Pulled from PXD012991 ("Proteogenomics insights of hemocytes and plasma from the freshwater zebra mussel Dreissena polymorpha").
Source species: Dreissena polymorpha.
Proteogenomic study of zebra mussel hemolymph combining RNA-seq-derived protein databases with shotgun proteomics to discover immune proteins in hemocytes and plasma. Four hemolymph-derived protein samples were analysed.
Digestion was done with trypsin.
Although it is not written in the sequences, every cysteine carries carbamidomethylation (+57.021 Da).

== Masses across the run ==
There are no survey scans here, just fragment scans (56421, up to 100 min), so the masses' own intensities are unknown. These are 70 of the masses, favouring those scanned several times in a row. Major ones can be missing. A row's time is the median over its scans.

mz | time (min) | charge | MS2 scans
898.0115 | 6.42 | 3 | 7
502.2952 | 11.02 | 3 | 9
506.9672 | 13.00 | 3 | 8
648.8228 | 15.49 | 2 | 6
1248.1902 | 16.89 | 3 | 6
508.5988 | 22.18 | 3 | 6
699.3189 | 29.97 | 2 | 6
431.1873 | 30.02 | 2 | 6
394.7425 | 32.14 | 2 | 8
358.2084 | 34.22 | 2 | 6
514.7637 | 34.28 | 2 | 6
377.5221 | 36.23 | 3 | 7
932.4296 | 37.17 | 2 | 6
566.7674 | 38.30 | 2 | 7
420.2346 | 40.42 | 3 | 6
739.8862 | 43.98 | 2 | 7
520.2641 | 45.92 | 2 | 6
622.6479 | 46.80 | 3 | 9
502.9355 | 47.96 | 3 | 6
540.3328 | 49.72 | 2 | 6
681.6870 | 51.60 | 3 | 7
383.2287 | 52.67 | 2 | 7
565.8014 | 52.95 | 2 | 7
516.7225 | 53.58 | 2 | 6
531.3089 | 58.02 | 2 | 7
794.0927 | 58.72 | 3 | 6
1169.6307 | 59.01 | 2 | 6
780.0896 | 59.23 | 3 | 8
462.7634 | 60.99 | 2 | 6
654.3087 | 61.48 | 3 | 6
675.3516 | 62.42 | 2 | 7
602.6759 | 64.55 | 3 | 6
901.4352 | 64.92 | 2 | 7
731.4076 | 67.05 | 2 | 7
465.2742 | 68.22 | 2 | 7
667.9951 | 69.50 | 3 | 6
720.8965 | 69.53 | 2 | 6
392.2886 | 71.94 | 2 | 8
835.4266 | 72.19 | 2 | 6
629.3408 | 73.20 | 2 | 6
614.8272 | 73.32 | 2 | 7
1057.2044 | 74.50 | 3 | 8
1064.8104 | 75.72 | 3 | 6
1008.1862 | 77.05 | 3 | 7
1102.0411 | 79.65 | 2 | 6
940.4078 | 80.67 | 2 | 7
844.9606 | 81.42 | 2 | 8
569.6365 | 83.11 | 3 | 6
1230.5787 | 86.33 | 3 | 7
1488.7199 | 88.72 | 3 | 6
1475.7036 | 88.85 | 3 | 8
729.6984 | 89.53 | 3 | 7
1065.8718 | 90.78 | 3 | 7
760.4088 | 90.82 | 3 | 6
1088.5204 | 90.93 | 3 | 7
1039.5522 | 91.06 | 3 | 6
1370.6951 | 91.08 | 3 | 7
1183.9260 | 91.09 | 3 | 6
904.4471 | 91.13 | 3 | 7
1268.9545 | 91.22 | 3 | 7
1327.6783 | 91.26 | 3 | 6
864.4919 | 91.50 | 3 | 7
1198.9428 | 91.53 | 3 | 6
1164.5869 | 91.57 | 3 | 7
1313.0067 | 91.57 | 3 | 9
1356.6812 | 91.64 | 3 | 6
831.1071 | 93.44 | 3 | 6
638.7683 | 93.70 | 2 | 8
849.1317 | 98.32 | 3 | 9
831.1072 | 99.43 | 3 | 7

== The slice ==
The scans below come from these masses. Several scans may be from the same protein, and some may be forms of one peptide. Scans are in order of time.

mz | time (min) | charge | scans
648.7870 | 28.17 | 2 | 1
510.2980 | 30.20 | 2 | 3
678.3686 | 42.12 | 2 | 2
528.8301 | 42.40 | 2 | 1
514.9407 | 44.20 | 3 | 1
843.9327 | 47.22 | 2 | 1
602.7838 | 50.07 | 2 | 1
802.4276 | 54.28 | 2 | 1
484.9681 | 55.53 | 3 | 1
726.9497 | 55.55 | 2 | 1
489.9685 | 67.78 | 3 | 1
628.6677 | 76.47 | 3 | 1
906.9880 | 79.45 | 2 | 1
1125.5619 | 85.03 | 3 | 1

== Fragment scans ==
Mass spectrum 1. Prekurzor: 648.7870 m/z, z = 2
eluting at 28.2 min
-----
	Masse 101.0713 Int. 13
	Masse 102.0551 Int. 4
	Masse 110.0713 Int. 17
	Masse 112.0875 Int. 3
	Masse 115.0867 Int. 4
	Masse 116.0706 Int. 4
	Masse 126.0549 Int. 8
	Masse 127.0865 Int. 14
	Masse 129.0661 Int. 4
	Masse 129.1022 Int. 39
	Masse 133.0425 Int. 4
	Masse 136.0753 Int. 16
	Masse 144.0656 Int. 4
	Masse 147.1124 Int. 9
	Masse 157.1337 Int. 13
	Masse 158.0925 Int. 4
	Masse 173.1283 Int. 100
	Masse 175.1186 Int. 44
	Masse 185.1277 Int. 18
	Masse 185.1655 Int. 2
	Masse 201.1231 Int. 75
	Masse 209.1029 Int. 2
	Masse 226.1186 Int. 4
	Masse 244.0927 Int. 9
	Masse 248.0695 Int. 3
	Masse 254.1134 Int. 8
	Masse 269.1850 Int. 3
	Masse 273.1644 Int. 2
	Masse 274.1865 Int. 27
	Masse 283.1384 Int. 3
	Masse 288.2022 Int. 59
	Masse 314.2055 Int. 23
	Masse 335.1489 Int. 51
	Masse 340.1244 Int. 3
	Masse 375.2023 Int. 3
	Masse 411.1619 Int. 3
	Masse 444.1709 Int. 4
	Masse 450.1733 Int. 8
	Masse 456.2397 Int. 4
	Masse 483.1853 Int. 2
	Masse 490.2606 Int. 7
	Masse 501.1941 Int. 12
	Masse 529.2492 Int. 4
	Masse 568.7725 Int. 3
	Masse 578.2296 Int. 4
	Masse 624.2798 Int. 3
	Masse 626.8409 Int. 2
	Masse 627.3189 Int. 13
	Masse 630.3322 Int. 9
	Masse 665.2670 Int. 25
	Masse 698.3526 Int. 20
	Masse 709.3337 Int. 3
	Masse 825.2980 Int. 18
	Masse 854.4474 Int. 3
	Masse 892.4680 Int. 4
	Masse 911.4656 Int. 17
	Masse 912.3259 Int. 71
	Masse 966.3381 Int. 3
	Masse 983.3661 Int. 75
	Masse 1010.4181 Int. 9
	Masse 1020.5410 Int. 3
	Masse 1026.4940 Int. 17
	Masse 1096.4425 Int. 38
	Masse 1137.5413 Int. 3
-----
Annotation:
ion	m/z
a2	173.1283
b2	201.1231
y8	983.3661
y7	912.3259
y2	335.1489
y1	175.1186
y9	1096.4425
y5	665.2670
b3	314.2055
internal IA	185.1277
y6	825.2980
imm. Q	101.0713
internal IA-CO	157.1337
internal QD	244.0927
y3	450.1733
y1-NH3	158.0925
y4	578.2296
imm. C(cam)	133.0425
internal SC	248.0695
imm. R-NH3	112.0875
y8-NH3	966.3381
y8-H2O^2	483.1853
Peptide matches:
1) SIIASCSQDCR (confidence 0.99)
From: Protein SEC13 homolog (DPMN_000425, A0A9D4MIZ0)

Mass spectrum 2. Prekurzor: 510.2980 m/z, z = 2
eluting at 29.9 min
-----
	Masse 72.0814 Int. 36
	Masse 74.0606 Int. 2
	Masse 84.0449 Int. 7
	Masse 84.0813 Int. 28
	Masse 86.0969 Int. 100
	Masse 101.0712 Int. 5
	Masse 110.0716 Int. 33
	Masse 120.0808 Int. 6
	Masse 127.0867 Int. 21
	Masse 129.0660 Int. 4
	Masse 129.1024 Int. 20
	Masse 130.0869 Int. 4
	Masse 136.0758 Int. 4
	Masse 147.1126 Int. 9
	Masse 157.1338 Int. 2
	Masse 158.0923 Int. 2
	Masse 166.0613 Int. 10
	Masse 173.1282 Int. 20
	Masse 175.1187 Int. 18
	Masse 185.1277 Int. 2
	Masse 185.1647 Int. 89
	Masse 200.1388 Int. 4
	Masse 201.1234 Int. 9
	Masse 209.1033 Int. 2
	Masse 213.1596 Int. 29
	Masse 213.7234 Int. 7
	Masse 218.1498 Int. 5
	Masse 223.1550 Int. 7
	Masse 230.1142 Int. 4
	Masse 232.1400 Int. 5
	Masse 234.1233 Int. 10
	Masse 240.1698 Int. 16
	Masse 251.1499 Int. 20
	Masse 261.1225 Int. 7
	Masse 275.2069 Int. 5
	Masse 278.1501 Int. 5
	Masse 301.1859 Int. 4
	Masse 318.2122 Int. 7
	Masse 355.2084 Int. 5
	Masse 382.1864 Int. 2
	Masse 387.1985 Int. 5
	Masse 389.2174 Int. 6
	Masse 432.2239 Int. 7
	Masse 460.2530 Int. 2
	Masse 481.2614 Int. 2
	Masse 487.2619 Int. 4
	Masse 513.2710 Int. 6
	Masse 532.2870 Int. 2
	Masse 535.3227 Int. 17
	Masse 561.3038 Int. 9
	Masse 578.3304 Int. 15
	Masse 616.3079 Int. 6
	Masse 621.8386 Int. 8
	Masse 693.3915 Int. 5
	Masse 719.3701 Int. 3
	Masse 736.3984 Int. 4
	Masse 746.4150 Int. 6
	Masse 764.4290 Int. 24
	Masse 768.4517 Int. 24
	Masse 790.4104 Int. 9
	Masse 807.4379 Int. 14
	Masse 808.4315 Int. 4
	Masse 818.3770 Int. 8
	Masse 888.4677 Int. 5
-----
Annotation:
ion	m/z
imm. L/I	86.0969
a2	185.1647
imm. V	72.0814
b2	213.1596
imm. K-NH3	84.0813
y1-H2O	129.1024
y4	578.3304
y7	807.4379
y7-NH3	790.4104
y4-NH3	561.3038
y1	147.1126
y2	318.2122
internal PY	261.1225
internal PYK(+43.01)	432.2239
internal AG-CO	101.0712
internal AGT	230.1142
y6	736.3984
y2-NH3	301.1859
imm. Y	136.0758
internal AG	129.0660
y1-NH3	130.0869
y6-NH3	719.3701
internal IA	185.1277
internal IA-CO	157.1338
imm. T	74.0606
Peptide matches:
1) VIAGTPYK(+43.01)K (confidence 0.90)
From: proton-translocating NAD(P)(+) transhydrogenase (DPMN_021025, A0A9D4NLI1)

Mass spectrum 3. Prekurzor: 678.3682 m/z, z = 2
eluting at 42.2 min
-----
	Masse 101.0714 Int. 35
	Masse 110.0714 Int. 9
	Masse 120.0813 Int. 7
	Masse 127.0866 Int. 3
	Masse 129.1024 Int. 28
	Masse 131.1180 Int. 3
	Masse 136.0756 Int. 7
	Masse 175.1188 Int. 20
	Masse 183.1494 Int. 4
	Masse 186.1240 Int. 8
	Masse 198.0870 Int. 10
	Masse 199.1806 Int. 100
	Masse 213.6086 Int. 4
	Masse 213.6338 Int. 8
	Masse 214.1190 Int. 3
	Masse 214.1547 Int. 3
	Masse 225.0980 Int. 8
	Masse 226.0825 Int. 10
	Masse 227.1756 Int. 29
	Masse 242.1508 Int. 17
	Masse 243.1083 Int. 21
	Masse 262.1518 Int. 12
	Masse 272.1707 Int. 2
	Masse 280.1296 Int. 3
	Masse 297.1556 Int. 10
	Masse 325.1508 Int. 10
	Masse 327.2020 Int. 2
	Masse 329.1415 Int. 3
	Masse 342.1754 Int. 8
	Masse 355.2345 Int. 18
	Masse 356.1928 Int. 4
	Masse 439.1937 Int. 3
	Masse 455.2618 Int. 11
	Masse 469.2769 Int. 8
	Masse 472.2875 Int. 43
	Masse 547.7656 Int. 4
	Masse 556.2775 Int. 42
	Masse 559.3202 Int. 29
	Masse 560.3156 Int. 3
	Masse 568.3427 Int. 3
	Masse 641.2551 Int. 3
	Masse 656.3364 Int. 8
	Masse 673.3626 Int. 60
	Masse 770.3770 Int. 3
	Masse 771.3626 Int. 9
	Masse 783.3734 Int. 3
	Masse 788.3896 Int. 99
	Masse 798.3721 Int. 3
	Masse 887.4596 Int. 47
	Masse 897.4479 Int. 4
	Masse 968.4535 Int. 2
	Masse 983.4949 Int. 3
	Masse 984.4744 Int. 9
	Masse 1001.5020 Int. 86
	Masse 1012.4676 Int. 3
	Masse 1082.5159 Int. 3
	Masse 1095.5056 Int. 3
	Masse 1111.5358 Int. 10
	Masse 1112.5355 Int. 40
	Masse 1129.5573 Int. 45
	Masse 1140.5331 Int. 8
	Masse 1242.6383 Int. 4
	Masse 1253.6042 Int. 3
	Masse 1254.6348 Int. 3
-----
Annotation:
ion	m/z
a2	199.1806
y7	788.3896
y9	1001.5020
y6	673.3626
y8	887.4596
y10	1129.5573
y4	472.2875
y10-H2O^2	556.2775
y10-NH3	1112.5355
imm. Q	101.0714
y5	559.3202
b2	227.1756
internal QN	243.1083
y1	175.1188
b3	355.2345
internal IQ	242.1508
y2	262.1518
y4-NH3	455.2618
y9-NH3	984.4744
y7-NH3	771.3626
internal QNV	342.1754
y6-NH3	656.3364
internal NV-CO	186.1240
b4	469.2769
internal IQN	356.1928
y11	1242.6383
b5	568.3427
internal IQ-CO	214.1547
internal NV	214.1190
y7-H2O	770.3770
y9-H2O	983.4949
Peptide matches:
1) IIQNVDNSPLSR (confidence 0.99)
From: Peptidase M16 N-terminal domain-containing protein (DPMN_026817, A0A9D4LU38)

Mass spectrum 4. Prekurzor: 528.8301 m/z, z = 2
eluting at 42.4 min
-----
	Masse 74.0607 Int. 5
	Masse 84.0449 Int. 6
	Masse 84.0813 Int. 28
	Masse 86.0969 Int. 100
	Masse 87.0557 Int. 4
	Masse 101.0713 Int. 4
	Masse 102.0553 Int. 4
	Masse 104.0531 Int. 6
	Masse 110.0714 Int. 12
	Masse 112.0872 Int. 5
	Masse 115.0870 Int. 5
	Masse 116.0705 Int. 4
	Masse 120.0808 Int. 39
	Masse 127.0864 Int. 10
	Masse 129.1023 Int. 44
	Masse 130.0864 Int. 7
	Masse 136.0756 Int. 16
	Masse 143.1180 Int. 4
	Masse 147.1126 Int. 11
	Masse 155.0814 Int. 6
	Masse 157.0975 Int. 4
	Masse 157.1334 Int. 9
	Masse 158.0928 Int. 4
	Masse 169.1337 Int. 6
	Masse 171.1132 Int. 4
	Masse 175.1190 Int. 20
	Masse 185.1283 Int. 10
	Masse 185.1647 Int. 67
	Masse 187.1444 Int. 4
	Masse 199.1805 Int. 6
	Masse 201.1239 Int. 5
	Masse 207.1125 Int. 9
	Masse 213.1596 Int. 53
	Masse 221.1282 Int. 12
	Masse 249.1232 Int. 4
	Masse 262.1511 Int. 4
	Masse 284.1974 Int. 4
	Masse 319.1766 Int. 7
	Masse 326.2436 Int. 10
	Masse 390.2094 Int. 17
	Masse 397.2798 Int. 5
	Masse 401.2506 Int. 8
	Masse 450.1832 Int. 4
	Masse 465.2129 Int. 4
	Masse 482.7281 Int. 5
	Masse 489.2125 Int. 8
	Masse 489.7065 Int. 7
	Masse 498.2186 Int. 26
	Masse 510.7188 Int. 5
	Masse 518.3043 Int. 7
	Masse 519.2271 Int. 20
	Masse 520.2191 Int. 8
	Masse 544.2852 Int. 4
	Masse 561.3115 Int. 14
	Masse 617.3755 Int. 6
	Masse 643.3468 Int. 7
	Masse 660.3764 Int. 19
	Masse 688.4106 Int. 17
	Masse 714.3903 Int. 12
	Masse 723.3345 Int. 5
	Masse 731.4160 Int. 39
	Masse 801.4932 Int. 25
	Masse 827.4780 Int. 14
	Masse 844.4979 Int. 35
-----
Annotation:
ion	m/z
imm. L/I	86.0969
a2	185.1647
b2	213.1596
y7	731.4160
y8	844.4979
y1	175.1190
y6	660.3764
y4	390.2094
y5	561.3115
y8-NH3	827.4780
y7-NH3	714.3903
internal IA	185.1283
b3	326.2436
internal IA-CO	157.1334
y6-NH3	643.3468
imm. R-NH3	112.0872
b4	397.2798
internal AV-CO	143.1180
internal AV	171.1132
y1-NH3	158.0928
y5-NH3	544.2852
internal IAV	284.1974
y2	262.1511
Peptide matches:
1) VIIAVK(+43.01)AGSR (confidence 0.90)
From: Peptidase M16 N-terminal domain-containing protein (DPMN_026817, A0A9D4LU38)

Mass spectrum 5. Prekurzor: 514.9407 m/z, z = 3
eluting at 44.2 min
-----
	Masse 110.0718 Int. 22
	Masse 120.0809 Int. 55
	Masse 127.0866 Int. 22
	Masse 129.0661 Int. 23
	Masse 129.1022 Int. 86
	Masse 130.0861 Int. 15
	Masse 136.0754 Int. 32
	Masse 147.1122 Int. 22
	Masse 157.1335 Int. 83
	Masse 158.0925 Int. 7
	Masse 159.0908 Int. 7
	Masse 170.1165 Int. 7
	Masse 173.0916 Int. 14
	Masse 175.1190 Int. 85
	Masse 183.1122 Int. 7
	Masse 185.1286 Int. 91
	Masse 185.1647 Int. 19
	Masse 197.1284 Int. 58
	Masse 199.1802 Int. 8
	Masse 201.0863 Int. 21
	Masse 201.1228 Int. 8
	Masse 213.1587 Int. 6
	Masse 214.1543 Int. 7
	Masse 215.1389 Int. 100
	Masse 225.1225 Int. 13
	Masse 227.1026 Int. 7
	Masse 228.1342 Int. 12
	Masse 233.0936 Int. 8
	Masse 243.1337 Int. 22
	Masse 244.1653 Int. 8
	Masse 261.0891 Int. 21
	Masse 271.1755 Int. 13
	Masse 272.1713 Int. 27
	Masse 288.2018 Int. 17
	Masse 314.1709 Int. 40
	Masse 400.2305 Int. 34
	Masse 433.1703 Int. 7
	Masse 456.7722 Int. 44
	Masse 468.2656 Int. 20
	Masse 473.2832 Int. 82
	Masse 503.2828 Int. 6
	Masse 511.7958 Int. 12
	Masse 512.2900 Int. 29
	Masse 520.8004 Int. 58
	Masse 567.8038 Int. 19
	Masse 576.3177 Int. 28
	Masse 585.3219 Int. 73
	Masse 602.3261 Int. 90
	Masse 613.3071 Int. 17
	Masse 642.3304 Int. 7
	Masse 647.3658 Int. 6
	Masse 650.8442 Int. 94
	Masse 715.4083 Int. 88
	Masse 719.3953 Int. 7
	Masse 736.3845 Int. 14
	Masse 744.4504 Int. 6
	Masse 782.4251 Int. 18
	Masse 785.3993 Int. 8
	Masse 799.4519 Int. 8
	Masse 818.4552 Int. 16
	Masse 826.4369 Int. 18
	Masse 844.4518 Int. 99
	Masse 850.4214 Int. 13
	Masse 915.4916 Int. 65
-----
Annotation:
ion	m/z
a2	215.1389
y11^2	650.8442
y1	175.1190
y10^2	585.3219
y9^2	520.8004
y8^2	456.7722
y7^2	400.2305
y9-NH3^2	512.2900
y10-H2O^2	576.3177
y2	272.1713
b2	243.1337
y4-NH3	468.2656
y7-NH3	782.4251
b2-H2O	225.1225
y9-H2O^2	511.7958
y7	799.4519
y11-NH3^2	642.3304
y1-NH3	158.0925
Peptide matches:
1) EIMEQLNTVGRPR (confidence 0.99)
From: SAM domain-containing protein (DPMN_066542, A0A9D3YTP4)
Likely co-fragmented peptide: LAELEGQLR, 2+, precursor 514.79. Ions: b2 185.1286, y2 288.2018, b3 314.1709, y4 473.2832, y5 602.3261, y6 715.4083, y7 844.4518, y8 915.4916

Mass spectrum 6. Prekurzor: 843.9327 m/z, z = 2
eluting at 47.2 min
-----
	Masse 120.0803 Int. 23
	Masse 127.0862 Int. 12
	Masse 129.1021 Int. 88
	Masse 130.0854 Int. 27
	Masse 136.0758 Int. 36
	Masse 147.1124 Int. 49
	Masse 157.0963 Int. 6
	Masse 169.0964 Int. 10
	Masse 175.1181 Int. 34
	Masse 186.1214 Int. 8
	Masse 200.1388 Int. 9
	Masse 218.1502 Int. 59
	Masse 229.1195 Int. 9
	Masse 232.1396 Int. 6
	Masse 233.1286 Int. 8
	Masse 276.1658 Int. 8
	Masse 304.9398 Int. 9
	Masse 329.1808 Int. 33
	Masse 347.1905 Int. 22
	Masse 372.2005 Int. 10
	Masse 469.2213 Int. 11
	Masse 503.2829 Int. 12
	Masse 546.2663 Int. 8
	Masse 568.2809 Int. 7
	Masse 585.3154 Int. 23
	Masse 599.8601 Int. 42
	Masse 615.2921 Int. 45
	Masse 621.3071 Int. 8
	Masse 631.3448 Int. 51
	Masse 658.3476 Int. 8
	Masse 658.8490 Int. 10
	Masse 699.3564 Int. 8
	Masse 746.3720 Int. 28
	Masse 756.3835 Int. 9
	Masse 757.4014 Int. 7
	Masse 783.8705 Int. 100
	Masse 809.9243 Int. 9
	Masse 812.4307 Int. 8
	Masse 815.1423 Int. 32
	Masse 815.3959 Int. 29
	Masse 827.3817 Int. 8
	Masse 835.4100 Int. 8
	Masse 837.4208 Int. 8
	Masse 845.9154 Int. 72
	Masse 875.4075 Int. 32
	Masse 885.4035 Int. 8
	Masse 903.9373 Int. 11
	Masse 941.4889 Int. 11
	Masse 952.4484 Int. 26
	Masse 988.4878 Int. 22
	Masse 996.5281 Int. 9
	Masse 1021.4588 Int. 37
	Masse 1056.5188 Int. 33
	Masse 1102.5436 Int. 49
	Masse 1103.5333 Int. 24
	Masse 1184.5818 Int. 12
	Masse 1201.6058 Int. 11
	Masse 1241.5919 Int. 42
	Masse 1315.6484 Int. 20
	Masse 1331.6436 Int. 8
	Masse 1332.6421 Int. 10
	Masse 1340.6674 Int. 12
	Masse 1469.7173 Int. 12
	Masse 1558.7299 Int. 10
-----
Annotation:
ion	m/z
y1-H2O	129.1021
y2	218.1502
y7	631.3448
y11	1102.5436
y1	147.1124
b12	1241.5919
y3-H2O	329.1808
b9	1056.5188
y9	875.4075
y8	746.3720
y1-NH3	130.0854
b5	585.3154
y10	988.4878
y3	347.1905
y13	1315.6484
b11	1184.5818
b13	1340.6674
b14	1469.7173
y5	503.2829
y12	1201.6058
b4-NH3	469.2213
b8	941.4889
b3	372.2005
y15	1558.7299
b2-NH3	169.0964
internal VE	229.1195
y2-H2O	200.1388
b6	699.3564
b2	186.1214
precursor-NH3^2	835.4100
b7	812.4307
b12^2	621.3071
b5-NH3	568.2809
internal GV	157.0963
Peptide matches:
1) KGWNVNIEDGAGVEAK (confidence 0.90)
From: proton-translocating NAD(P)(+) transhydrogenase (DPMN_021025, A0A9D4NLI1)

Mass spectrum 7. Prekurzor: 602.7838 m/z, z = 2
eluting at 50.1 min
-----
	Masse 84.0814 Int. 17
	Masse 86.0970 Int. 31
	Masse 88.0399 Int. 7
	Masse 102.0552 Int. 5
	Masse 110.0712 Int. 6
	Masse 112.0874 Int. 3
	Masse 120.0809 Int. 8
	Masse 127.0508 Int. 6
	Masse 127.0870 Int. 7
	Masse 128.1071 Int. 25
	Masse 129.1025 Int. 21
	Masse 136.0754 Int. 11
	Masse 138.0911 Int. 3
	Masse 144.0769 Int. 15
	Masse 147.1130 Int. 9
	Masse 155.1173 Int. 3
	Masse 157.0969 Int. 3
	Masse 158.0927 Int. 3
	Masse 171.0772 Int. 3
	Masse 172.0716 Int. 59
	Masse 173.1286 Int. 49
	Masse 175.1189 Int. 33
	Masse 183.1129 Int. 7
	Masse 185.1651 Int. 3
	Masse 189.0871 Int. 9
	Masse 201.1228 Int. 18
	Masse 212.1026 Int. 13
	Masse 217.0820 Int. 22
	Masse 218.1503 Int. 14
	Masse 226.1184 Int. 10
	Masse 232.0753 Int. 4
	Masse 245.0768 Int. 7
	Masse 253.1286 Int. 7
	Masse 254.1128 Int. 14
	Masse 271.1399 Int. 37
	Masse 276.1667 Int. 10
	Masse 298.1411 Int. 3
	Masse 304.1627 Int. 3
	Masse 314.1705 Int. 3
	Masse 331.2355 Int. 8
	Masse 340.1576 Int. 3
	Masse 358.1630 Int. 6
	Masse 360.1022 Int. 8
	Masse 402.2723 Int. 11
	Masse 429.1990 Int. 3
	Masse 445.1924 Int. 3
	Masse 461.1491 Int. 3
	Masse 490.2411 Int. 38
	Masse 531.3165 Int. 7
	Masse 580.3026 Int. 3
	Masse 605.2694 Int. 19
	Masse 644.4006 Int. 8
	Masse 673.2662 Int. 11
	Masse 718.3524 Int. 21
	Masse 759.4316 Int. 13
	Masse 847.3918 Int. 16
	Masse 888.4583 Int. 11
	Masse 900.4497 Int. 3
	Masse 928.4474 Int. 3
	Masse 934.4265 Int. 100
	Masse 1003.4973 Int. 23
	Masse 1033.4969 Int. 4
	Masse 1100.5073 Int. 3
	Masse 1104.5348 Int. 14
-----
Annotation:
ion	m/z
y7	934.4265
b2	172.0716
y3	490.2411
b3	271.1399
y1	175.1189
imm. L/I	86.0970
internal SE	217.0820
internal GV-CO	129.1025
y5	718.3524
y4	605.2694
y6	847.3918
a2	144.0769
b3-NH3	254.1128
internal SE-CO	189.0871
imm. D	88.0399
b3-H2O	253.1286
internal EID	358.1630
imm. E	102.0552
y8	1033.4969
y2	304.1627
imm. R-NH3	112.0874
internal GV	157.0969
y1-NH3	158.0927
b4-H2O	340.1576
Peptide matches:
1) NGVSEIDWER (confidence 0.99)
From: Peptidase M16 N-terminal domain-containing protein (DPMN_026817, A0A9D4LU38)
Likely co-fragmented peptide: VTDEDLEAIAK, 2+, precursor 602.31. Ions: y1 147.1130, b2 201.1228, y2 218.1503, y3 331.2355, y4 402.2723, b4 445.1924, y5 531.3165, y6 644.4006, y9 1003.4973, y10 1104.5348

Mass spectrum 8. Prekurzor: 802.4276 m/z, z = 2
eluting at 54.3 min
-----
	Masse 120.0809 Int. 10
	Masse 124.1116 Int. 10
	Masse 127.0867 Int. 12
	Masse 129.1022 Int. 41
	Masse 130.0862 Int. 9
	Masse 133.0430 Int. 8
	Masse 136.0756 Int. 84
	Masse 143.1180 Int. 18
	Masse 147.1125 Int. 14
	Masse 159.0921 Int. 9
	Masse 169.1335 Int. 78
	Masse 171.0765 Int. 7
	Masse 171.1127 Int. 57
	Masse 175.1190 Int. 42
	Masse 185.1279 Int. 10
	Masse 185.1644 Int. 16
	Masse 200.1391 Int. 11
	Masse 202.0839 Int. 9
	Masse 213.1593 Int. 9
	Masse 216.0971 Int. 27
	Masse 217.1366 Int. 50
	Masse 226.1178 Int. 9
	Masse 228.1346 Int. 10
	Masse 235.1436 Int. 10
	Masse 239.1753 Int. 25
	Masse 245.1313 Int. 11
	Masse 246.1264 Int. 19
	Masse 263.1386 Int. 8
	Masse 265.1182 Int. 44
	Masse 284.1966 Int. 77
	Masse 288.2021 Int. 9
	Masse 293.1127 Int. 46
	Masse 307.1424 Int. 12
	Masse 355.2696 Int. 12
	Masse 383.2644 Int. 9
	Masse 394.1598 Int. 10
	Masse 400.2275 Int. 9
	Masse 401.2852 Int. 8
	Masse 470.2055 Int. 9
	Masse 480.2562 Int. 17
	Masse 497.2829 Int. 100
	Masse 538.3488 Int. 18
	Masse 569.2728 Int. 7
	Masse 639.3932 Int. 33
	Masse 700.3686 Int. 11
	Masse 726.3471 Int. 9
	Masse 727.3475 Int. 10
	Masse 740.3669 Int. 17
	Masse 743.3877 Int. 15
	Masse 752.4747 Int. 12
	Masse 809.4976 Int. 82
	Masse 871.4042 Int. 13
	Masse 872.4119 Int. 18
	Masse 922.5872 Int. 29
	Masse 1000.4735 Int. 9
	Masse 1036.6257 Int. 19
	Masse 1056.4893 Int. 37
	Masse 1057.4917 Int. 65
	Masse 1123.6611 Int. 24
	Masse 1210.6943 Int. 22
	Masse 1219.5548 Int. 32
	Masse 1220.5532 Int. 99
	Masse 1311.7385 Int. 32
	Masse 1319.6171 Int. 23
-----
Annotation:
ion	m/z
imm. Y	136.0756
y7	809.4976
b2	293.1127
a2	265.1182
y1	175.1190
y5	639.3932
y12	1311.7385
y8	922.5872
y10	1123.6611
y11	1210.6943
y9	1036.6257
y4	538.3488
y6	752.4747
b3	394.1598
y2	288.2021
y3	401.2852
Peptide matches:
1) YETSSNLGITHLIR (confidence 0.99)
From: Peptidase M16 N-terminal domain-containing protein (DPMN_026817, A0A9D4LU38)
Likely co-fragmented peptide: VALVYGQMNEPPGAR, 2+, precursor 801.41. Ions: b2 171.1127, b3 284.1966, b4 383.2644, y4 400.2275, y5 497.2829, y7 740.3669, y8 871.4042, y10 1056.4893, y11 1219.5548

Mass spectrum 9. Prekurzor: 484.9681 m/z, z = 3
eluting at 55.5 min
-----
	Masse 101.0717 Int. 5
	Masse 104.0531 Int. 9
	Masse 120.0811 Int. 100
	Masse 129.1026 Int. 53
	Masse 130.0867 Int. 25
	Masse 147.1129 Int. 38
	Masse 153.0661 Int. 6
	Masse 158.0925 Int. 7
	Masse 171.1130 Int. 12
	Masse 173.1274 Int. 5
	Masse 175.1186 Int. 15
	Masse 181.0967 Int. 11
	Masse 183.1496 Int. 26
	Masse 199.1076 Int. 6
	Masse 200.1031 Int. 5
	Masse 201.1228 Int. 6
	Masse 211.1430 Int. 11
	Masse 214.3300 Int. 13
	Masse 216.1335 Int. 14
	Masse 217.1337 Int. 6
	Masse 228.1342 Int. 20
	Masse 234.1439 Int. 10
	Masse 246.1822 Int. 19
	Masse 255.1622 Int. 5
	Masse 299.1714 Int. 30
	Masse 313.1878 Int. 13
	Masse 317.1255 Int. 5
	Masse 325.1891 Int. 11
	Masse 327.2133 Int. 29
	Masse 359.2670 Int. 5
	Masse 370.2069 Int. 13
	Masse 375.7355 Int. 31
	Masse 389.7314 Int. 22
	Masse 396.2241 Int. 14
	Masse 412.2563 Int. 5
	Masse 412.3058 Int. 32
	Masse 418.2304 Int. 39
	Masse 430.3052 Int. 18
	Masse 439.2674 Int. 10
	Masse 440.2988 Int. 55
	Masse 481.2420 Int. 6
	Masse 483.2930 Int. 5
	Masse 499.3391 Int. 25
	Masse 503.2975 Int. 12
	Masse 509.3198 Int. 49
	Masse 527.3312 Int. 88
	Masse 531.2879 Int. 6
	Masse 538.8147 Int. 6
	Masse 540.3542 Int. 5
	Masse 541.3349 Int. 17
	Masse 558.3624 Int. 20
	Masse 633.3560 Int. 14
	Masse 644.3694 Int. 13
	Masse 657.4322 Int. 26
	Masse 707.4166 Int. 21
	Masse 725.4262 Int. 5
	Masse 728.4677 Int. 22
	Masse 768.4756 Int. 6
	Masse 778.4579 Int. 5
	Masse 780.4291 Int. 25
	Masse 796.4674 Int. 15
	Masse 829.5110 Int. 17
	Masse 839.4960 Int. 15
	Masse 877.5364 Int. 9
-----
Annotation:
ion	m/z
b2-NH3^2	120.0811
b5	527.3312
b4	440.2988
y1-H2O	129.1026
b5-H2O	509.3198
y1	147.1129
a4	412.3058
internal AVQ	299.1714
b3	327.2133
y6	657.4322
a5	499.3391
y1-NH3	130.0867
y7	728.4677
b8-H2O^2	389.7314
b7-H2O	707.4166
y5	558.3624
internal VQ	228.1342
y2	246.1822
y4	430.3052
y5-NH3	541.3349
y8	829.5110
b8	796.4674
internal AVQA	370.2069
internal QAL	313.1878
b10-H2O^2	503.2975
internal VA	171.1130
internal PT-H2O	181.0967
b9-H2O^2	439.2674
b9-H2O	877.5364
a8	768.4756
b11-H2O^2	538.8147
internal IS	201.1228
internal PT	199.1076
y3	359.2670
imm. Q	101.0717
internal VQAL	412.2563
b5-H2O^2	255.1622
b7	725.4262
b8-H2O	778.4579
internal IS-CO	173.1274
internal QA	200.1031
Peptide matches:
1) RVAISPTAVQALVK (confidence 0.99)
From: proton-translocating NAD(P)(+) transhydrogenase (DPMN_021025, A0A9D4NLI1)

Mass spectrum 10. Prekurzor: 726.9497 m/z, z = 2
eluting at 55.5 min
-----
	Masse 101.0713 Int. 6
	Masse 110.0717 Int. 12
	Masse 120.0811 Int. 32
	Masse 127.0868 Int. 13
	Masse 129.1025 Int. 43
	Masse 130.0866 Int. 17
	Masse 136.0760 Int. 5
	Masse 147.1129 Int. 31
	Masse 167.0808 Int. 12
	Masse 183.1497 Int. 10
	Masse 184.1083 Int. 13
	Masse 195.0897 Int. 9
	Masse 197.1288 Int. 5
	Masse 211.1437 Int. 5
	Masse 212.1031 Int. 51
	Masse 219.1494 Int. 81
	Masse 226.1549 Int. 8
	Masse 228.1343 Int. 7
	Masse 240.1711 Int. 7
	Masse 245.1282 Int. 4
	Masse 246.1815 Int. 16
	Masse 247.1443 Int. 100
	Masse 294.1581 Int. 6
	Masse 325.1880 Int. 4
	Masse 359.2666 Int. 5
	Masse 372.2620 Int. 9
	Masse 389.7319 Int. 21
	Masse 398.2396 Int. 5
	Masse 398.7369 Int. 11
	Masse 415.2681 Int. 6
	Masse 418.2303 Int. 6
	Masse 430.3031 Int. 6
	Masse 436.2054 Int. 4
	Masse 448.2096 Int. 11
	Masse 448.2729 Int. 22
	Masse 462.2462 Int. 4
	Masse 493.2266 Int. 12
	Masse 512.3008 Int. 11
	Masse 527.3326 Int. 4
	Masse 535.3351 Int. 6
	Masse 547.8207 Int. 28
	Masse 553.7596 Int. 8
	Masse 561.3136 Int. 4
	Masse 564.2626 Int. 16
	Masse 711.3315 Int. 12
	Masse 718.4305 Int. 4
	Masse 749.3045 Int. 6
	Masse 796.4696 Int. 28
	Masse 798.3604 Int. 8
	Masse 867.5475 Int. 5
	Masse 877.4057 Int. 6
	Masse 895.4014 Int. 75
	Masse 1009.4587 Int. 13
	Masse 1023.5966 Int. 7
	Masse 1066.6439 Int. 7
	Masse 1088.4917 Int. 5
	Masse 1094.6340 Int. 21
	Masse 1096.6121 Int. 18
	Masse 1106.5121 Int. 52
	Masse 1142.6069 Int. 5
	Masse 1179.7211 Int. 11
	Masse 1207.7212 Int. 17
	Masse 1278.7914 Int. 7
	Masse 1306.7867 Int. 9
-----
The same neutral mass as scan 9, at another charge and at about the same time. The peaks in common include that scan's b5, b8, y1, y2, y3 and y4.
Annotation:
ion	m/z
y1-H2O	129.1025
y1	147.1129
b8	796.4696
b11^2	547.8207
b9^2	448.2729
b11	1094.6340
b8-H2O^2	389.7319
b12	1207.7212
y1-NH3	130.0866
y2	246.1815
b8^2	398.7369
b10^2	512.3008
y12-H2O	1179.7211
b13	1306.7867
b10	1023.5966
y13-H2O	1278.7914
a11	1066.6439
imm. Q	101.0713
y4	430.3031
y3	359.2666
precursor-NH3^2	718.4305
b5	527.3326
Peptide matches:
1) RVAISPTAVQALVK (confidence 0.99)
From: proton-translocating NAD(P)(+) transhydrogenase (DPMN_021025, A0A9D4NLI1)
Likely co-fragmented peptide: VFVPNPSFAGSSDK, 2+, precursor 726.36. Ions: b2 247.1443, y4 436.2054, y5 493.2266, y6 564.2626, y7 711.3315, y8 798.3604, y10 1009.4587, y11 1106.5121

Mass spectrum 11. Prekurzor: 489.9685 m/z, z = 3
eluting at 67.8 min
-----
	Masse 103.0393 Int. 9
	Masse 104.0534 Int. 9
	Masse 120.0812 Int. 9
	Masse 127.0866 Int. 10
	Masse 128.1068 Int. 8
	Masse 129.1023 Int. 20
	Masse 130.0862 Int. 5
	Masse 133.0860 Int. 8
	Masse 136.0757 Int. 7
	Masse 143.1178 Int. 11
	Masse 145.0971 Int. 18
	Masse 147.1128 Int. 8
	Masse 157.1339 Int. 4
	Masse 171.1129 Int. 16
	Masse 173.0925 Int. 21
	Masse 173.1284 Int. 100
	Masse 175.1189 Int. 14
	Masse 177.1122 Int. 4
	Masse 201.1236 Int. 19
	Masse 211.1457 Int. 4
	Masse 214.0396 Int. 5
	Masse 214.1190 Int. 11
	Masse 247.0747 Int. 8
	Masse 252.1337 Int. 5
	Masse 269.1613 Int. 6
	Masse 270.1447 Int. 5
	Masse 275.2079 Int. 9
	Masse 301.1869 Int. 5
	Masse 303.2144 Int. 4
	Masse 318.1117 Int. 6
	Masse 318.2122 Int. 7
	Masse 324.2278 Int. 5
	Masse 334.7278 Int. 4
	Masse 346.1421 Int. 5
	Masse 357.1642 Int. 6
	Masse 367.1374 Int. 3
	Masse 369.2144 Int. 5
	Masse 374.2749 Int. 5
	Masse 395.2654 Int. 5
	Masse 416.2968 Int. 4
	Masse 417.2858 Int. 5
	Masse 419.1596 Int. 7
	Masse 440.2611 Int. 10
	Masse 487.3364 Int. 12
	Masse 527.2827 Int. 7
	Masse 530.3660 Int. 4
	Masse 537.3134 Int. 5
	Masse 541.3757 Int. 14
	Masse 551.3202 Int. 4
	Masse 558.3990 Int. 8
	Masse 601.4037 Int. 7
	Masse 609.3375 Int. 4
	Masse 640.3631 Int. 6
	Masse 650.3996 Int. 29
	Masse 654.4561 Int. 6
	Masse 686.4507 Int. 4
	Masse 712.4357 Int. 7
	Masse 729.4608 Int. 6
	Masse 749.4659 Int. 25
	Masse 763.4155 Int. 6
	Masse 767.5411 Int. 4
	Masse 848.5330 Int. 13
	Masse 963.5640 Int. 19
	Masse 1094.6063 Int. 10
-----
Annotation:
ion	m/z
y1-H2O	129.1023
b2	171.1129
a2	143.1178
y1	147.1128
y5	601.4037
y6-NH3	712.4357
y2	318.2122
y6	729.4608
b7	640.3631
y1-NH3	130.0862
y2-NH3	301.1869
y3	417.2858
y4	530.3660
b6-H2O	551.3202
Peptide matches:
1) VAISPTAVQALVK(+43.01)K (confidence 0.40)
From: proton-translocating NAD(P)(+) transhydrogenase (DPMN_021025, A0A9D4NLI1), if the peptide is right

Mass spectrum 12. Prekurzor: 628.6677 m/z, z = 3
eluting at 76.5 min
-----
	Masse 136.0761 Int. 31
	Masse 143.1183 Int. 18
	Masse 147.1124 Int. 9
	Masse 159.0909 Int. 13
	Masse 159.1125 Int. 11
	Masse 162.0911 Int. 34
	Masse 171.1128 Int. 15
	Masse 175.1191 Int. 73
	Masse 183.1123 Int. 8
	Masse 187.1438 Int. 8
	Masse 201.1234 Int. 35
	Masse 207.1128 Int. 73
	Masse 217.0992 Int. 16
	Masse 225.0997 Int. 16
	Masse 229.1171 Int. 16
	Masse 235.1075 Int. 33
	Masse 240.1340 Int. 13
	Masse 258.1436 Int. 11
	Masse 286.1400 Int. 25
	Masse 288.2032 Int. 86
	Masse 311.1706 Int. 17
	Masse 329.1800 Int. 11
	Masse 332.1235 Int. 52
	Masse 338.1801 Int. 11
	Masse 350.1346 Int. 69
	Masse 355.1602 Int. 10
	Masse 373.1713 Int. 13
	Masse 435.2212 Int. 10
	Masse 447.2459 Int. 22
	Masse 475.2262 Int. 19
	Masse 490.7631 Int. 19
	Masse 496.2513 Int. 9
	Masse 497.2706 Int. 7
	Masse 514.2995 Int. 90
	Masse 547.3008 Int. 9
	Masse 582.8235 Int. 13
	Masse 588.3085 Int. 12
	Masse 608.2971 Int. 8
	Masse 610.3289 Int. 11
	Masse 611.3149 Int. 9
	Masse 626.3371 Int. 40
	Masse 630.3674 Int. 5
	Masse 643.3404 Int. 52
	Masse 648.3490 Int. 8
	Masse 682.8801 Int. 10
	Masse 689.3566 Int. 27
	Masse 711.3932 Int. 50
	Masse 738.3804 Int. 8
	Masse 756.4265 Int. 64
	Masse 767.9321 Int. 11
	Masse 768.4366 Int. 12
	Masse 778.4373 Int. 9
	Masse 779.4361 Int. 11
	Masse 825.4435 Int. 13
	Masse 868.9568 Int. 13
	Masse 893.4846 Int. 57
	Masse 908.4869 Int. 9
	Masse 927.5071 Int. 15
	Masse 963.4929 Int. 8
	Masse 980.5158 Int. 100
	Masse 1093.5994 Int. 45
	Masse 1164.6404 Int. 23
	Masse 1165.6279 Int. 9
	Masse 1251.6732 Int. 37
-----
Annotation:
ion	m/z
y8	980.5158
y4	514.2995
y2	288.2032
y1	175.1191
a2	207.1128
b3	350.1346
y6	756.4265
y7	893.4846
y5	643.3404
b3-H2O	332.1235
y13^2	711.3932
y9	1093.5994
y11^2	626.3371
y11	1251.6732
internal LS	201.1234
b2	235.1075
internal DLG	286.1400
y10	1164.6404
y7^2	447.2459
y8^2	490.7631
internal LG-CO	143.1183
b2-H2O	217.0992
internal SH	225.0997
internal DL	229.1171
internal LG	171.1128
y10^2	582.8235
internal GLS-H2O	240.1340
y16^2	868.9568
y15^2	825.4435
internal SDLG	373.1713
y14^2+i	768.4366
internal GLSA	329.1800
internal GLS	258.1436
internal LSH	338.1801
y14^2	767.9321
y12^2	682.8801
y9^2	547.3008
y8-NH3	963.4929
internal LS-H2O	183.1123
y4-NH3	497.2706
Peptide matches:
1) FSDLGLSALSHIEPEIR (confidence 0.99)
From: KY-like immunoglobulin-like domain-containing protein (DPMN_098605, A0A9D4LCH7)

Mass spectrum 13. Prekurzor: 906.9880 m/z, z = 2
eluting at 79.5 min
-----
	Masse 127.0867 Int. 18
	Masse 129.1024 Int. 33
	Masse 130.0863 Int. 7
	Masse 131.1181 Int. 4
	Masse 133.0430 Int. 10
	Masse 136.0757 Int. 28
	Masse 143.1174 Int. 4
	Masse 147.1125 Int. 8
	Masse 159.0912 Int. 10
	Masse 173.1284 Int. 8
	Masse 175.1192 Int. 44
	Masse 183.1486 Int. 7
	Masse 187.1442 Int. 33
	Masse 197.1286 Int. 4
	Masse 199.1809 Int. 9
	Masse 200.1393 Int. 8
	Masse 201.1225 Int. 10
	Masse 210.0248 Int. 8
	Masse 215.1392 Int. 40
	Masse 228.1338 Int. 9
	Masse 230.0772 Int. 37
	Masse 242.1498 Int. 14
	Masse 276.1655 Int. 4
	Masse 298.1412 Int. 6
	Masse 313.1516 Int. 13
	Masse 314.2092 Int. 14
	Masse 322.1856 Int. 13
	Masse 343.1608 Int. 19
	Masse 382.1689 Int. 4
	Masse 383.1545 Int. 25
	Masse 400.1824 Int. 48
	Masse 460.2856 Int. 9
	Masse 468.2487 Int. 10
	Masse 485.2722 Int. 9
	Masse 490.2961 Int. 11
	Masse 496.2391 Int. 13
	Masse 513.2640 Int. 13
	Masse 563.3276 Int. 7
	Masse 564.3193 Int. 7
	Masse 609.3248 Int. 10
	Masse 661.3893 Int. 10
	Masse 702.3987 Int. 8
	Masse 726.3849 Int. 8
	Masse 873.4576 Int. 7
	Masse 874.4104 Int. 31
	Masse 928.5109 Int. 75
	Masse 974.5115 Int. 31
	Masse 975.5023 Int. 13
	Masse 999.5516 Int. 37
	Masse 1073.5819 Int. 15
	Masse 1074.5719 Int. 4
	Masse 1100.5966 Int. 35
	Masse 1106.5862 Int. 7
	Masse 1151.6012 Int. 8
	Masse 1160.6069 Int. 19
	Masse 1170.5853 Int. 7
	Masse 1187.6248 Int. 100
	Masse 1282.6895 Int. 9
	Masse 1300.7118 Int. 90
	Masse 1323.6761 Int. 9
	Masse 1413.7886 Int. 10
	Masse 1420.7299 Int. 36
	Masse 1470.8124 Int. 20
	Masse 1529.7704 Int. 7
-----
Annotation:
ion	m/z
y11	1187.6248
y12	1300.7118
y8	928.5109
b4	400.1824
y1	175.1192
internal TL	215.1392
y9	999.5516
b2	230.0772
y10	1100.5966
internal TL-CO	187.1442
b4-NH3	383.1545
y14	1470.8124
b3	343.1608
internal IIS	314.2092
b5-NH3	496.2391
b5	513.2640
y13	1413.7886
b6-NH3	609.3248
internal IS	201.1225
a5	485.2722
y4	460.2856
y12-H2O	1282.6895
internal NL	228.1338
internal NL-CO	200.1393
internal IS-CO	173.1284
y11-NH3	1170.5853
internal APE	298.1412
b4-H2O	382.1689
internal TL-H2O	197.1286
Peptide matches:
1) DNLGIISTAPEIETLAR (confidence 0.98)
From: Probable glycerol kinase (DPMN_031723, A0A9D4RIA3)

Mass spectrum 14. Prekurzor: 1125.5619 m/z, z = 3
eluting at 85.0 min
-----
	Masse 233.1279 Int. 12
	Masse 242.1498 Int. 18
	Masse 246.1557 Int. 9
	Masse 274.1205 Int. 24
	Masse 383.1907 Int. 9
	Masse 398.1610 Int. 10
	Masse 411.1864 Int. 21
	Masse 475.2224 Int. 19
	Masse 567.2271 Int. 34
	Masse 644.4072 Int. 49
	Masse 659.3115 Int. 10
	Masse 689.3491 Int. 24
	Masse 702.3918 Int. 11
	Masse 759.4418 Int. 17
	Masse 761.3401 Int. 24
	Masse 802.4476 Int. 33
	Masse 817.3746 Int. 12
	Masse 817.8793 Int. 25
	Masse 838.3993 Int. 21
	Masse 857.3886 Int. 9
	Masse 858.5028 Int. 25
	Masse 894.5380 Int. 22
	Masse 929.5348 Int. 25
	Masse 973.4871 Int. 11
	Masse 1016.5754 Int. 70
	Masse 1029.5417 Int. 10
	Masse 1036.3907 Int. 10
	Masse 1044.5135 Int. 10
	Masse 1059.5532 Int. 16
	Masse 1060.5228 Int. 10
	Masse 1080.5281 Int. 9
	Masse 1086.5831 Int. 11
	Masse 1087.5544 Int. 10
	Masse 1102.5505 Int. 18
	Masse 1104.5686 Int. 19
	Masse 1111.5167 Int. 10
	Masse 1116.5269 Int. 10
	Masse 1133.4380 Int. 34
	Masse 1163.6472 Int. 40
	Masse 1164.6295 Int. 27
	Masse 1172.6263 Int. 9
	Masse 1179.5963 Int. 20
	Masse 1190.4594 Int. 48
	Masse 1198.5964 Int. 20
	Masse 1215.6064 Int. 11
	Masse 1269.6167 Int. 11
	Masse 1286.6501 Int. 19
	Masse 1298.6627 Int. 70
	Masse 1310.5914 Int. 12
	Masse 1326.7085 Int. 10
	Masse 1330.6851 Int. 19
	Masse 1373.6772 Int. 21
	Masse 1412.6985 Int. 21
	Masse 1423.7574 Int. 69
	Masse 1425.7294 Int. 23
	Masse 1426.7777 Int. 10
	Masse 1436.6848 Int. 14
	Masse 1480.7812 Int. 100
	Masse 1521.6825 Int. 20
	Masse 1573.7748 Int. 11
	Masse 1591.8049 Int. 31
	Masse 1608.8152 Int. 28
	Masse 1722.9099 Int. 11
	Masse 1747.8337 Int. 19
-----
Annotation:
ion	m/z
y14	1480.7812
y10	1016.5754
y13	1423.7574
y6	644.4072
y11	1163.6472
y15-NH3	1591.8049
y15	1608.8152
b14-H2O^2	817.8793
y8	858.5028
y9	929.5348
b13-H2O^2	761.3401
internal LC	274.1205
b4-NH3	411.1864
b13-H2O	1521.6825
b15-H2O	1747.8337
internal LQ	242.1498
y7	759.4418
b11	1310.5914
y12	1326.7085
y2	246.1557
Peptide matches:
1) QEGLLCAQHCLNN(+0.98)LLQGPYFSAVDLATIAR isolated at M+1 (confidence 0.40)
2) QEGLLCAQHCLN(+0.98)NLLQGPYFSAVDLATIAR isolated at M+1 (confidence 0.35)
3) QEGLLCAQHCLNNLLQGPYFSAVDLATIAR isolated at M+2 (confidence 0.05)
Deamidation and a 13C precursor both add about 1 Da.
From: Ataxin-3 homolog (DPMN_095771, A0A9D4L8K9)

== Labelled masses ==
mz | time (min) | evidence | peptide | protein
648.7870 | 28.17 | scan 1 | SIIASCSQDCR | Protein SEC13 homolog (A0A9D4MIZ0)
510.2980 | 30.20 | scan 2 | VIAGTPYK(+43.01)K | proton-translocating NAD(P)(+) transhydrogenase (A0A9D4NLI1)
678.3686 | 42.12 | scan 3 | IIQNVDNSPLSR | Peptidase M16 N-terminal domain-containing protein (A0A9D4LU38)
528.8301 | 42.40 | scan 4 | VIIAVK(+43.01)AGSR | Peptidase M16 N-terminal domain-containing protein (A0A9D4LU38)
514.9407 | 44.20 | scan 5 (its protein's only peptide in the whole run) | EIMEQLNTVGRPR | SAM domain-containing protein (A0A9D3YTP4) (rests on one peptide)
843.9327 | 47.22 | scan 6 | KGWNVNIEDGAGVEAK | proton-translocating NAD(P)(+) transhydrogenase (A0A9D4NLI1)
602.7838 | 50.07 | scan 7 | NGVSEIDWER | Peptidase M16 N-terminal domain-containing protein (A0A9D4LU38)
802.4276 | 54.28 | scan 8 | YETSSNLGITHLIR | Peptidase M16 N-terminal domain-containing protein (A0A9D4LU38)
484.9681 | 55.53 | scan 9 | RVAISPTAVQALVK | proton-translocating NAD(P)(+) transhydrogenase (A0A9D4NLI1)
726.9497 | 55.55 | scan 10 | RVAISPTAVQALVK | proton-translocating NAD(P)(+) transhydrogenase (A0A9D4NLI1)
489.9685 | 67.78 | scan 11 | VAISPTAVQALVK(+43.01)K (only a guess) | proton-translocating NAD(P)(+) transhydrogenase (A0A9D4NLI1), if the peptide is right
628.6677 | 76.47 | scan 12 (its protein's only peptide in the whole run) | FSDLGLSALSHIEPEIR | KY-like immunoglobulin-like domain-containing protein (A0A9D4LCH7) (rests on one peptide)
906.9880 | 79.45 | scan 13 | DNLGIISTAPEIETLAR | Probable glycerol kinase (A0A9D4RIA3)
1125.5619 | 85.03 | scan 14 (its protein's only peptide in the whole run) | QEGLLCAQHCLNN(+0.98)LLQGPYFSAVDLATIAR isolated at M+1 (uncertain) | Ataxin-3 homolog (A0A9D4L8K9) (rests on one peptide)

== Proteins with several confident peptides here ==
- Scans 2, 6, 9 and 10: 3 peptides of proton-translocating NAD(P)(+) transhydrogenase (DPMN_021025, A0A9D4NLI1). These scans cover residues 46-54 and 69-98 of its 214 residues. Scan 11 may belong here too.
- Scans 3, 4, 7 and 8: 4 peptides of Peptidase M16 N-terminal domain-containing protein (DPMN_026817, A0A9D4LU38). These scans cover residues 48-83 and 143-152 of its 175 residues.